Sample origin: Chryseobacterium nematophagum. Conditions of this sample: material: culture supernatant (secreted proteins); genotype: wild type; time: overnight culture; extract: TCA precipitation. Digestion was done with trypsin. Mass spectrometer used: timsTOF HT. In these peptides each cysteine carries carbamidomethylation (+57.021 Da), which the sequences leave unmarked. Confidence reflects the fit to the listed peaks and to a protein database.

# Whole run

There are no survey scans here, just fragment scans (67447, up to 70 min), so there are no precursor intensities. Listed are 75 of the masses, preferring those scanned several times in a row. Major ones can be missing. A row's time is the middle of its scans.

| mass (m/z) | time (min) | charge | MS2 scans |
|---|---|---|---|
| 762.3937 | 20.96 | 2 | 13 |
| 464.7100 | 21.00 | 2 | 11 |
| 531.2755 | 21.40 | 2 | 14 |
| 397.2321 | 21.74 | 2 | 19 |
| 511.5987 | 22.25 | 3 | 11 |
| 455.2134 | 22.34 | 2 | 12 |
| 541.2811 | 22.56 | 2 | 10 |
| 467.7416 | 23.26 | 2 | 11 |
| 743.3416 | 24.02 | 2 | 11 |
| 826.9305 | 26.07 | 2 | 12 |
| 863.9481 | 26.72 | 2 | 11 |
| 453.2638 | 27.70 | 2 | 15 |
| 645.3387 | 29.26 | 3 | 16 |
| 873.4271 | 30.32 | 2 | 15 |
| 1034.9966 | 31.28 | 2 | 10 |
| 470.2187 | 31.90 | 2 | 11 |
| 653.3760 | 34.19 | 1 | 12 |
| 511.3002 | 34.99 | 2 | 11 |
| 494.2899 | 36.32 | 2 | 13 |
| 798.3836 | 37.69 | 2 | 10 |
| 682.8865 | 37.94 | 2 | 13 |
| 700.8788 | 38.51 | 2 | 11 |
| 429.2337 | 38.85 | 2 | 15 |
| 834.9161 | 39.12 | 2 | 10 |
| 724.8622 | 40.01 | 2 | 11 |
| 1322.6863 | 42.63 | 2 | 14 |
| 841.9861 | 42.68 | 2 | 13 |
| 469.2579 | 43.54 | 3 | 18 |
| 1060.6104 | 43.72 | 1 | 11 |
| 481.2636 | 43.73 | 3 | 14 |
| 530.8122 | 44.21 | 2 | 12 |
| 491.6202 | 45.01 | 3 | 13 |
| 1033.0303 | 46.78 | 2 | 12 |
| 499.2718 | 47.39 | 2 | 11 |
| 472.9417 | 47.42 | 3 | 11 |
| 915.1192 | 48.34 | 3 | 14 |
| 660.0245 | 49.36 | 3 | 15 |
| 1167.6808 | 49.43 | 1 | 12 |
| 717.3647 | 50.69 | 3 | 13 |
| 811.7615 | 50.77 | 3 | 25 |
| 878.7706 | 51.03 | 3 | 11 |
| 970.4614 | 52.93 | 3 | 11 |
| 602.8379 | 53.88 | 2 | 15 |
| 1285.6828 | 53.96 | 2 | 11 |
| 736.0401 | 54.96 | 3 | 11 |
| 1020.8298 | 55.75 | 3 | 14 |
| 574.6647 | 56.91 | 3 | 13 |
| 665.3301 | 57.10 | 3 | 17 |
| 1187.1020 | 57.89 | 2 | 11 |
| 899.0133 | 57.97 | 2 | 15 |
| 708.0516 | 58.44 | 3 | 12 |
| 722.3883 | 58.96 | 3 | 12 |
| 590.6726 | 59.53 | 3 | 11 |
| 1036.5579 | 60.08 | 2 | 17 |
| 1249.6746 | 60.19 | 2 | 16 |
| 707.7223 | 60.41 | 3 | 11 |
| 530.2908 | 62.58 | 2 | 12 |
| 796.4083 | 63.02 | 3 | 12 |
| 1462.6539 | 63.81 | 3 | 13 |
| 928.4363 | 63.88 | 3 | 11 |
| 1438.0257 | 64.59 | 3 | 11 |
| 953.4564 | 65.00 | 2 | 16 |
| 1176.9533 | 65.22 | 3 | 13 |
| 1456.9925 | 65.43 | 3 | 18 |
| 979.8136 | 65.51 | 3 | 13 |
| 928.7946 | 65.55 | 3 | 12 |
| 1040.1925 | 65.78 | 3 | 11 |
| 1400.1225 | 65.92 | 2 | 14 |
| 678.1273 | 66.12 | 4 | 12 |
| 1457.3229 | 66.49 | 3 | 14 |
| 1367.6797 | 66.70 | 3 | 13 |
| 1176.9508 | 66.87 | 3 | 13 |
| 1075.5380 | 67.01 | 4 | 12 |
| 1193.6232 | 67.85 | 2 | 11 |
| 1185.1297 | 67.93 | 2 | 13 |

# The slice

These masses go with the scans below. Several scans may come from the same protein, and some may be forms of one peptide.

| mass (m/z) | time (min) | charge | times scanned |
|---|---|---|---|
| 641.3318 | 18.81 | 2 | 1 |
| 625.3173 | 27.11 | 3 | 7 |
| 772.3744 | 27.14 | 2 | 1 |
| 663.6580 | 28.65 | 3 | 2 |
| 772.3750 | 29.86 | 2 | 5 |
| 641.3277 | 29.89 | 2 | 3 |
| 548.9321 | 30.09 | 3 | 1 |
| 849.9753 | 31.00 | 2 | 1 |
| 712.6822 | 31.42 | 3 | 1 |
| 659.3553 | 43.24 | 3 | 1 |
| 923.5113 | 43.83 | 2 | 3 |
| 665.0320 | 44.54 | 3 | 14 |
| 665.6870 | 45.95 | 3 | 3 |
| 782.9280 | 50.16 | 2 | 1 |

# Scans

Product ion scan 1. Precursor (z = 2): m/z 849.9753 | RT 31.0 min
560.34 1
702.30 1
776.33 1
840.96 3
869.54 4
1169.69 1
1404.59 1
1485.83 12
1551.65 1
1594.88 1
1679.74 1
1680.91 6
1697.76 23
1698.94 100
Leading candidate: NVTNTGDKPLVLSNVK [0.90]
Peak identities: 560.34 y5, 702.30 b7, 840.96 prec-H2O^2, 869.54 y8, 1169.69 y11, 1485.83 y14, 1698.94 prec

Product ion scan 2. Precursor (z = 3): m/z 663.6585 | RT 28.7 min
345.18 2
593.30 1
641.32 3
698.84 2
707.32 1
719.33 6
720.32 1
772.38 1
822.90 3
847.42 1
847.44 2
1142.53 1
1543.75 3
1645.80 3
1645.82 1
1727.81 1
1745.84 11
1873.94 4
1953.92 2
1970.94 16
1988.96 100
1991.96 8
Leading candidate: DKTTFDYGTIKPSSDGTR [0.90]
Peak identities: 345.18 b3, 593.30 b5, 641.32 y12^2, 698.84 y13^2, 719.33 y7, 772.38 y14^2, 822.90 y15^2, 847.42 y8, 1142.53 b10, 1543.75 y14, 1727.81 y16-H2O, 1745.84 y16, 1873.94 y17, 1988.96 prec

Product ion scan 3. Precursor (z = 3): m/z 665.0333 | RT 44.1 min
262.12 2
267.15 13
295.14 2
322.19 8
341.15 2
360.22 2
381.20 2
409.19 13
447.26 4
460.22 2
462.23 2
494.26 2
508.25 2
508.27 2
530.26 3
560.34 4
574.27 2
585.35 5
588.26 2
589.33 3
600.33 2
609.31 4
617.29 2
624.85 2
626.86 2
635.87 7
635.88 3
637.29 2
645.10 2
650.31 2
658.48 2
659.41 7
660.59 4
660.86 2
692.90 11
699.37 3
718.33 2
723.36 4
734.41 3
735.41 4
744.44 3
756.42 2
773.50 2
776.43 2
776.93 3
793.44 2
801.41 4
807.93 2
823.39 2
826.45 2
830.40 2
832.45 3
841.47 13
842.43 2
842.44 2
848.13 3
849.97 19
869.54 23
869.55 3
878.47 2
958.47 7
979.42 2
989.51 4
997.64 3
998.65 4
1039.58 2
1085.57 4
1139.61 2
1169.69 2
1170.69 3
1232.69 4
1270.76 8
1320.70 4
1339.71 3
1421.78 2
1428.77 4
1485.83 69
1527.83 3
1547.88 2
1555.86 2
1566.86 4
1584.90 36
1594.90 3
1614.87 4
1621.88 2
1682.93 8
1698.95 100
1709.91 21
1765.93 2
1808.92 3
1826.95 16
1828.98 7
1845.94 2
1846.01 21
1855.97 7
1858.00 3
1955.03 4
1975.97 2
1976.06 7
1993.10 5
Against scan 1, the neutral mass is about 294.14 Da heavier. Shared peaks include that scan's y5, y8, y11 and y14.
Leading candidate: FFNVTNTGDKPLVLSNVK [0.99]
Peak identities: 267.15 a2, 295.14 b2, 360.22 y3, 409.19 b3, 447.26 y4, 508.25 b4, 560.34 y5, 585.35 y11^2, 609.31 b5, 626.86 y12-H2O^2, 635.87 y12^2, 659.41 y6, 692.90 y13^2, 723.36 b6, 734.41 y14-H2O^2, 841.47 y16-NH3^2, 849.97 y16^2, 869.54 y8, 979.42 b9-NH3, 997.64 y9, 1169.69 y11, 1170.69 y11+i, 1270.76 y12, 1485.83 y14, 1566.86 y15-H2O, 1584.90 y15, 1698.95 y16, 1828.98 b17-H2O, 1846.01 y17

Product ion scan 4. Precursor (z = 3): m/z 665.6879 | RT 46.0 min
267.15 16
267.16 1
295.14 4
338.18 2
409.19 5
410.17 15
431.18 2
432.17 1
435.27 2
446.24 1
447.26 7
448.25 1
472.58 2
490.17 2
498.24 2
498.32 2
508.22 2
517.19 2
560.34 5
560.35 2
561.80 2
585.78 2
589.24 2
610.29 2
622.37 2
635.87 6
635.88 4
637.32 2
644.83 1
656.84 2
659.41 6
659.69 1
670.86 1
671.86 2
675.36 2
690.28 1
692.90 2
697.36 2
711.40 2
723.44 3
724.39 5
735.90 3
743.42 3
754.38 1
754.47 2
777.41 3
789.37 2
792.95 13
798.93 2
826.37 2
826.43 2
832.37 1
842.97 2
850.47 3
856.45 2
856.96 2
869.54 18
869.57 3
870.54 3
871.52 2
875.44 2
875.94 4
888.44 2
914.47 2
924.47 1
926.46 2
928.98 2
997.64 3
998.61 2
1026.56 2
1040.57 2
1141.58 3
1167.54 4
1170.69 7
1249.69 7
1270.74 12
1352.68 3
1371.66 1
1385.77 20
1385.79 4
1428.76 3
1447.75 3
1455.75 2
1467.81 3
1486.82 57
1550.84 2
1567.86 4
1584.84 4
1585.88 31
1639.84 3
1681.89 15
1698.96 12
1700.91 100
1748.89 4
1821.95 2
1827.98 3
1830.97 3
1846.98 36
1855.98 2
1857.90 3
Against scan 3, the neutral mass is about 1.96 Da heavier. Shared peaks include that scan's b2, y4, y5, y6, y8, y9, y12 and y12^2. Shifted by that mass: scan 3's y16 to 1700.91.
Leading candidate: FFN(deam)VTN(deam)TGDKPLVLSNVK [0.50]; FFN(deam)VTNTGDKPLVLSNVK selected as M+1 [0.40]; FFNVTN(deam)TGDKPLVLSNVK selected as M+1 [0.05]
Peak identities, assuming the first: 267.15 a2, 295.14 b2, 410.17 b3, 431.18 int(N(deam)VTN(deam)), 435.27 y8^2, 447.26 y4, 560.34 y5, 610.29 b5, 635.87 y12^2, 659.41 y6, 659.69 prec-H2O^3, 754.47 y7-H2O, 826.37 b7, 869.54 y8, 875.44 b16^2, 875.94 b16^2+i, 997.64 y9, 1270.74 y12, 1385.77 y13, 1486.82 y14, 1567.86 y15-H2O, 1585.88 y15, 1700.91 y16, 1830.97 y17-NH3

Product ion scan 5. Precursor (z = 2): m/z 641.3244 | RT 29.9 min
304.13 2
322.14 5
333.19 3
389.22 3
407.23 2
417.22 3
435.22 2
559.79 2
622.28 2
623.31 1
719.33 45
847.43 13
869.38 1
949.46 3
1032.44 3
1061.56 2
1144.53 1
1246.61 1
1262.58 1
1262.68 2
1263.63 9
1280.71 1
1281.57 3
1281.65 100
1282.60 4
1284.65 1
Leading candidate: YGTIKPSSDGTR [0.99]
Peak identities: 304.13 b3-H2O, 322.14 b3, 333.19 y3, 407.23 a4, 417.22 b4-H2O, 435.22 b4, 559.79 y11^2, 622.28 y6, 719.33 y7, 847.43 y8, 949.46 b9, 1061.56 y10, 1281.65 prec

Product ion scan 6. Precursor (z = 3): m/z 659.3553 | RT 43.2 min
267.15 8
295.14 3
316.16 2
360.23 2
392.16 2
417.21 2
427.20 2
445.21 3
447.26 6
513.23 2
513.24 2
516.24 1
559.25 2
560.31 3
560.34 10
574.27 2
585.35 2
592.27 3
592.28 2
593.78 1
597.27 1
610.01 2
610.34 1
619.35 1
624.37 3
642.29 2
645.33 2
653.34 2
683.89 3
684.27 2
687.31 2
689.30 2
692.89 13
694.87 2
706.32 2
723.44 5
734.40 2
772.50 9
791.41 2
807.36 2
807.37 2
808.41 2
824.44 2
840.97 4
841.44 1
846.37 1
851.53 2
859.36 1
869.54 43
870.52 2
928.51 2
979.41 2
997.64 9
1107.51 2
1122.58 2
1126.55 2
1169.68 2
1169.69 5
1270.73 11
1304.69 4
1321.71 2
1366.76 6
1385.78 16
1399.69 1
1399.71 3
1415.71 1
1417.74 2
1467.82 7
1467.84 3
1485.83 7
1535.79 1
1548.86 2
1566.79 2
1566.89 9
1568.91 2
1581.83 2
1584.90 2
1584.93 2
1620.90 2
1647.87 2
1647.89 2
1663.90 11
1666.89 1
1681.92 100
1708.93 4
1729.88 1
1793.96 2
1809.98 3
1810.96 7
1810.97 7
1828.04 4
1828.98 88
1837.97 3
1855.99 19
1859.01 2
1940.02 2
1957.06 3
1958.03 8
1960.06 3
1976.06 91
Relative to scan 3, this peptide measures about 17.03 Da lighter. The peaks in common include scan 3's y8, y9, y11, y11^2, y12, y13^2, y14 and y15. Moved by the same mass: scan 3's b3 to 392.16, b5 to 592.28, b6 to 706.32, y16 to 1681.92, y17 to 1828.98.
Leading candidate: FFN(-nh3)VTNTGDKPLVLSNVK [0.90]
Peak identities: 267.15 a2, 295.14 b2, 360.23 y3, 392.16 b3, 445.21 int(FN(-nh3)VT), 447.26 y4, 560.34 y5, 574.27 b5-H2O, 585.35 y11^2, 592.28 b5, 593.78 b11-H2O^2, 624.37 int(PLVLSN), 653.34 prec-H2O^3, 683.89 y13-H2O^2, 689.30 b6-NH3, 692.89 y13^2, 706.32 b6, 734.40 y14-H2O^2, 772.50 y7, 807.37 b7, 846.37 b8-H2O, 851.53 y8-H2O, 869.54 y8, 979.41 b9, 997.64 y9, 1107.51 b10, 1169.68 y11, 1270.73 y12, 1366.76 y13-H2O, 1399.69 b13-NH3, 1467.82 y14-H2O, 1485.83 y14, 1566.89 y15-H2O, 1584.90 y15, 1663.90 y16-H2O, 1681.92 y16, 1810.97 y17-H2O, 1828.98 y17, 1976.06 prec

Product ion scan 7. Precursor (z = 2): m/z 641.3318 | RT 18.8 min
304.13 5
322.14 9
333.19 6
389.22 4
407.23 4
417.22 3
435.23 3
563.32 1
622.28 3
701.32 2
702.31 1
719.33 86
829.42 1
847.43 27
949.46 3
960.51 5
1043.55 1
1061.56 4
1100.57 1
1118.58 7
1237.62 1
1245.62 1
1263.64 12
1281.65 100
Same precursor as scan 5, but 11 min earlier. The peaks in common include that scan's b3, b4, b9, y3, y6, y7, y8 and y10.
Leading candidate: YGTIKPSSDGTR [0.99]
Peak identities: 304.13 b3-H2O, 322.14 b3, 333.19 y3, 407.23 a4, 417.22 b4-H2O, 435.23 b4, 563.32 b5, 622.28 y6, 701.32 y7-H2O, 702.31 y7-NH3, 719.33 y7, 829.42 y8-H2O, 847.43 y8, 949.46 b9, 960.51 y9, 1043.55 y10-H2O, 1061.56 y10, 1100.57 y11-H2O, 1118.58 y11, 1281.65 prec

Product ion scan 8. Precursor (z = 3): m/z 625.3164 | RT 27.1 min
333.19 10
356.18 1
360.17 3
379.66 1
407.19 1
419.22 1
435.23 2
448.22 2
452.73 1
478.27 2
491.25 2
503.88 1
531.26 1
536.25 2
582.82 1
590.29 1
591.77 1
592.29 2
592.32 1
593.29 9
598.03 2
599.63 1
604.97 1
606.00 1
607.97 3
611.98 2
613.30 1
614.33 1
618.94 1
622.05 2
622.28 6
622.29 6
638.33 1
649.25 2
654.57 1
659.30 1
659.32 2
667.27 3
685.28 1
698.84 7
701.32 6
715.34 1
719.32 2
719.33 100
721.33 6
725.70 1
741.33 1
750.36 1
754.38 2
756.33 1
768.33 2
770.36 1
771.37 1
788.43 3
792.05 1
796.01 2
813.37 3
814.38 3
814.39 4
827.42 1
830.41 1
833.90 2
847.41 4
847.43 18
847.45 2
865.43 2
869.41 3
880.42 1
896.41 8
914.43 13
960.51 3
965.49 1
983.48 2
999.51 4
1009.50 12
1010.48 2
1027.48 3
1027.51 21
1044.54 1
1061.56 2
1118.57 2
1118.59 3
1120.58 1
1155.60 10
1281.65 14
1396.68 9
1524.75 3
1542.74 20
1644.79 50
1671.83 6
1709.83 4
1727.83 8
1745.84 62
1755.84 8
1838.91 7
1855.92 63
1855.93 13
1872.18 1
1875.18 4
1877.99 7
Compared with scan 2, the neutral mass is about 115.03 Da lighter. Shared peaks include scan 2's y7, y8, y13^2 and y16. Shifted by that mass: scan 2's b5 to 478.27 (b4 here), b10 to 1027.51 (b9 here).
Leading candidate: KTTFDYGTIKPSSDGTR [0.99]
Peak identities: 333.19 y3, 360.17 y7^2, 407.19 b7^2, 448.22 y4, 478.27 b4, 593.29 b5, 622.28 y6, 698.84 y13^2, 701.32 y7-H2O, 719.33 y7, 771.37 b14^2, 813.37 b7, 814.39 y15-NH3^2, 830.41 y8-NH3, 847.43 y8, 896.41 b8-H2O, 914.43 b8, 960.51 y9, 999.51 a9, 1009.50 b9-H2O, 1010.48 b9-NH3, 1027.51 b9, 1044.54 y10-NH3, 1061.56 y10, 1118.57 y11, 1155.60 b10, 1281.65 y12, 1396.68 y13, 1644.79 y15, 1727.83 y16-H2O, 1745.84 y16

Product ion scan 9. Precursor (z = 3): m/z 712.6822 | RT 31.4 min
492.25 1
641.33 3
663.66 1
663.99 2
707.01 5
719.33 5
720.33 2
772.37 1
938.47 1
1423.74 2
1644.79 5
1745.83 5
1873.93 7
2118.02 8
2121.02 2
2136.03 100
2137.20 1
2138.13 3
Relative to scan 2, this peptide measures about 147.07 Da heavier. Shared peaks include that scan's y7, y12^2, y14^2, y16 and y17. Shifted by that mass: scan 2's b3 to 492.25 (b4 here).
Leading candidate: FDKTTFDYGTIKPSSDGTR [0.90]
Peak identities: 492.25 b4, 641.33 y12^2, 663.66 y18^3, 663.99 y18^3+i, 707.01 prec-NH3^3, 719.33 y7, 772.37 y14^2, 1644.79 y15, 1745.83 y16, 1873.93 y17, 2136.03 prec

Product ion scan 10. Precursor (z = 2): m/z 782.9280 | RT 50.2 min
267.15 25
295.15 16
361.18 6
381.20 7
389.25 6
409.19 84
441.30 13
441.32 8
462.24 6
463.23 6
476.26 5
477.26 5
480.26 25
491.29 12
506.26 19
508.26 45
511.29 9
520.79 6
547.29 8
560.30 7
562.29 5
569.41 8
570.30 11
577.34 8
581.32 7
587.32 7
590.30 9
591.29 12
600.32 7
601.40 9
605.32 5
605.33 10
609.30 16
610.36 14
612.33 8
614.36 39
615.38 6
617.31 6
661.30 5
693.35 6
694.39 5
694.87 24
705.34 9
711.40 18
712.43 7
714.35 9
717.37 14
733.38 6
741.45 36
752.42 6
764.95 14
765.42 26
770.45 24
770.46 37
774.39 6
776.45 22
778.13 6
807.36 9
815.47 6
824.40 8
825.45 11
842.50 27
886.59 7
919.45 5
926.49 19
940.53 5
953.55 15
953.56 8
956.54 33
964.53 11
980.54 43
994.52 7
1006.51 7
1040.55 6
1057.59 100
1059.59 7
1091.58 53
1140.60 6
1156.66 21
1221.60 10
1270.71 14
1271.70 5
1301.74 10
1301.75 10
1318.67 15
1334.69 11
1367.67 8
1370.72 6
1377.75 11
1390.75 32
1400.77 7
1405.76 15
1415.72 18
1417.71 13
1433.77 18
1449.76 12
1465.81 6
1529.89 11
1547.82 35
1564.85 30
Compared with scan 3, this peptide measures about 428.24 Da lighter. Recurring here: that scan's b2, b3, b4 and b5. Moved by the same mass: scan 3's y8 to 441.30 (y4 here), y9 to 569.41 (y5 here), y11 to 741.45 (y7 here), y12 to 842.50 (y8 here), y14 to 1057.59 (y10 here).
Leading candidate: FFNVTNTGDKPLVL [0.99]
Peak identities: 267.15 a2, 295.15 b2, 409.19 b3, 441.30 y4, 462.24 int(FNVT), 480.26 a4, 508.26 b4, 520.79 y10-NH3^2, 569.41 y5, 591.29 b5-H2O, 609.30 b5, 705.34 b6-H2O, 717.37 b13^2, 741.45 y7, 807.36 b7-NH3, 824.40 b7, 842.50 y8, 956.54 y9, 1040.55 y10-NH3, 1057.59 y10, 1156.66 y11, 1221.60 b11, 1270.71 y12, 1334.69 b12, 1400.77 y13-NH3, 1405.76 a13, 1415.72 b13-H2O, 1433.77 b13, 1564.85 prec

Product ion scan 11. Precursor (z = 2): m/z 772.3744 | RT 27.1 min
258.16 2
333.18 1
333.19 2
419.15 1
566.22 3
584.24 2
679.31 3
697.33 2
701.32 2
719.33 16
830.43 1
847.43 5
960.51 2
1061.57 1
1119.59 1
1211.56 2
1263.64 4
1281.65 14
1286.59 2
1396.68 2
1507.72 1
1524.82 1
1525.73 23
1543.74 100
Compared with scan 7, the neutral mass is about 262.09 Da heavier. Shared peaks include that scan's y3, y7, y8, y9 and y10. Moved by the same mass: scan 7's b3 to 584.24 (b5 here), b9 to 1211.56 (b11 here).
Leading candidate: FDYGTIKPSSDGTR [0.99]
Peak identities: 258.16 y2-H2O, 333.19 y3, 566.22 b5-H2O, 584.24 b5, 679.31 b6-H2O, 697.33 b6, 701.32 y7-H2O, 719.33 y7, 847.43 y8, 960.51 y9, 1061.57 y10, 1211.56 b11, 1263.64 y12-H2O, 1281.65 y12, 1396.68 y13, 1543.74 prec

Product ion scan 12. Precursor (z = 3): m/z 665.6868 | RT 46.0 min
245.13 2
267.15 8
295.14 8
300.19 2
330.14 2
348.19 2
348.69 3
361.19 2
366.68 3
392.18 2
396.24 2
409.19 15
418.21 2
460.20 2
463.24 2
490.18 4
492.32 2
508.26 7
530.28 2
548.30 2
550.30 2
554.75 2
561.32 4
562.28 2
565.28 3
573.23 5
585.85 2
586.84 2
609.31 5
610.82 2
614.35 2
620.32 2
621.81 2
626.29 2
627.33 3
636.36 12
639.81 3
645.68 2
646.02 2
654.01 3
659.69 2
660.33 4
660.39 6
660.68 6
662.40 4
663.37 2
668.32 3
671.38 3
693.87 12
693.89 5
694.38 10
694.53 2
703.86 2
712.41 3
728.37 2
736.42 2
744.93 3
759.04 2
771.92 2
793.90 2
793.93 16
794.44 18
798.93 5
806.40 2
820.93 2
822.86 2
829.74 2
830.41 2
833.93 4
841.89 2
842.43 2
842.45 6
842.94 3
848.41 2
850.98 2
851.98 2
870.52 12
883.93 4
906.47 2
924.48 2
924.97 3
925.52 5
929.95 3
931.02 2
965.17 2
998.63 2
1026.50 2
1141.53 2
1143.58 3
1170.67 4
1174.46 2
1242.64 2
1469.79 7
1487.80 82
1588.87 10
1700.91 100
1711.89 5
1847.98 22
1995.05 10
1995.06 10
Against scan 3, this peptide measures about 1.96 Da heavier. The peaks in common include that scan's b2, b3, b4 and b5. Shifted by that mass, divided by the ion's charge: scan 3's y13^2 to 693.87, y14 to 1487.80, y16 to 1700.91, y17 to 1847.98.
Leading candidate: FFNVTN(deam)TGDKPLVLSN(deam)VK [0.99]
Peak identities: 267.15 a2, 295.14 b2, 300.19 int(VLS), 409.19 b3, 508.26 b4, 554.75 b10-NH3^2, 561.32 y5, 609.31 b5, 636.36 y12^2, 659.69 prec-H2O^3, 660.39 y6, 668.32 b12^2, 693.87 y13^2, 793.93 y15^2, 794.44 y15^2+i, 842.43 y16-NH3^2, 842.94 y16-NH3^2+i, 870.52 y8, 924.48 y17^2, 924.97 b17^2, 998.63 y9, 1170.67 y11, 1469.79 y14-H2O, 1487.80 y14, 1700.91 y16, 1847.98 y17, 1995.05 prec

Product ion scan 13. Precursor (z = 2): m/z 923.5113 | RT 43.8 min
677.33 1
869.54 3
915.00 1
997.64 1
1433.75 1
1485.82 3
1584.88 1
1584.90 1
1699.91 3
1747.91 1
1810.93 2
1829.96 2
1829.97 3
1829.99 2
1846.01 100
Against scan 3, the neutral mass is about 147.07 Da lighter. The peaks in common include that scan's y8, y9, y14 and y15.
Leading candidate: FNVTNTGDKPLVLSNVK [0.90]
Peak identities: 677.33 b6, 869.54 y8, 915.00 prec-NH3^2, 997.64 y9, 1485.82 y14, 1584.90 y15, 1699.91 b16, 1846.01 prec

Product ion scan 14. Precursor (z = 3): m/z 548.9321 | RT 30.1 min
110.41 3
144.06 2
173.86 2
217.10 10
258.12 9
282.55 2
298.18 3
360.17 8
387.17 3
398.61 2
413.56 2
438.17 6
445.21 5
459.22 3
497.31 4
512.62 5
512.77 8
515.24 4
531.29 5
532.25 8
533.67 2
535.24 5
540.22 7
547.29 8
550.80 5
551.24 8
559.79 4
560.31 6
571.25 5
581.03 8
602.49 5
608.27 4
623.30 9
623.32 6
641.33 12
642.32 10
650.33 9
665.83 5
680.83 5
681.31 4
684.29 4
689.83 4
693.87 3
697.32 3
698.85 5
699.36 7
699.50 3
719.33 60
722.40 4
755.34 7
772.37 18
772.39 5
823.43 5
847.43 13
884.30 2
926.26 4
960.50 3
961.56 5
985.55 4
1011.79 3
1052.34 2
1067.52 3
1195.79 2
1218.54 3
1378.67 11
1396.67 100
Against scan 11, this peptide measures about 101.04 Da heavier. Recurring here: that scan's y7, y8, y9 and y13.
Leading candidate: TFDYGTIKPSSDGTR [0.99]
Peak identities: 360.17 y7^2, 531.29 y10^2, 535.24 y5, 559.79 y11^2, 641.33 y12^2, 689.83 y13-H2O^2, 719.33 y7, 772.37 y14^2, 847.43 y8, 960.50 y9, 1378.67 y13-H2O, 1396.67 y13

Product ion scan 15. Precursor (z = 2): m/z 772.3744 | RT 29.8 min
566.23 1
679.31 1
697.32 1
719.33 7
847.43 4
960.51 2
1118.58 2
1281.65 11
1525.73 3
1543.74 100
The same precursor as scan 11, but 3 min later. The peaks in common include that scan's b6, y7, y8, y9 and y12.
Leading candidate: FDYGTIKPSSDGTR [0.90]
Peak identities: 566.23 b5-H2O, 679.31 b6-H2O, 697.32 b6, 719.33 y7, 847.43 y8, 960.51 y9, 1118.58 y11, 1281.65 y12, 1543.74 prec

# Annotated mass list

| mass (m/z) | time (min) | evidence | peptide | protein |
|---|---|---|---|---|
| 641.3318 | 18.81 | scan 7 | YGTIKPSSDGTR | DUF1573 domain-containing protein (A0A3M7LBB2) |
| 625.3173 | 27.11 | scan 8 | KTTFDYGTIKPSSDGTR | DUF1573 domain-containing protein (A0A3M7LBB2) |
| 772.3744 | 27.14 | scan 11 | FDYGTIKPSSDGTR | DUF1573 domain-containing protein (A0A3M7LBB2) |
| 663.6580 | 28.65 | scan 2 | DKTTFDYGTIKPSSDGTR | DUF1573 domain-containing protein (A0A3M7LBB2) |
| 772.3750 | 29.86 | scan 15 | FDYGTIKPSSDGTR | DUF1573 domain-containing protein (A0A3M7LBB2) |
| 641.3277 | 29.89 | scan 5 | YGTIKPSSDGTR | DUF1573 domain-containing protein (A0A3M7LBB2) |
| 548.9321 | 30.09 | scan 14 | TFDYGTIKPSSDGTR | DUF1573 domain-containing protein (A0A3M7LBB2) |
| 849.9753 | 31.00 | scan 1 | NVTNTGDKPLVLSNVK | DUF1573 domain-containing protein (A0A3M7LBB2) |
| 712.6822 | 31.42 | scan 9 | FDKTTFDYGTIKPSSDGTR | DUF1573 domain-containing protein (A0A3M7LBB2) |
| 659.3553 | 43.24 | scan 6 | FFN(-nh3)VTNTGDKPLVLSNVK | DUF1573 domain-containing protein (A0A3M7LBB2) |
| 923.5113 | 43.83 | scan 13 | FNVTNTGDKPLVLSNVK | DUF1573 domain-containing protein (A0A3M7LBB2) |
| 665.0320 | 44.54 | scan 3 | FFNVTNTGDKPLVLSNVK | DUF1573 domain-containing protein (A0A3M7LBB2) |
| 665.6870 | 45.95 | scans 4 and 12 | FFNVTN(deam)TGDKPLVLSN(deam)VK | DUF1573 domain-containing protein (A0A3M7LBB2) |
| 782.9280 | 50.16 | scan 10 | FFNVTNTGDKPLVL | DUF1573 domain-containing protein (A0A3M7LBB2) |

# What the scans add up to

- Scans 1, 2, 3, 4, 5, 6, 7, 8, 9, 10, 11, 12, 13, 14 and 15: 10 peptides of DUF1573 domain-containing protein (D1632_06425, A0A3M7LBB2). These scans cover residues 24-60 of its 149 residues.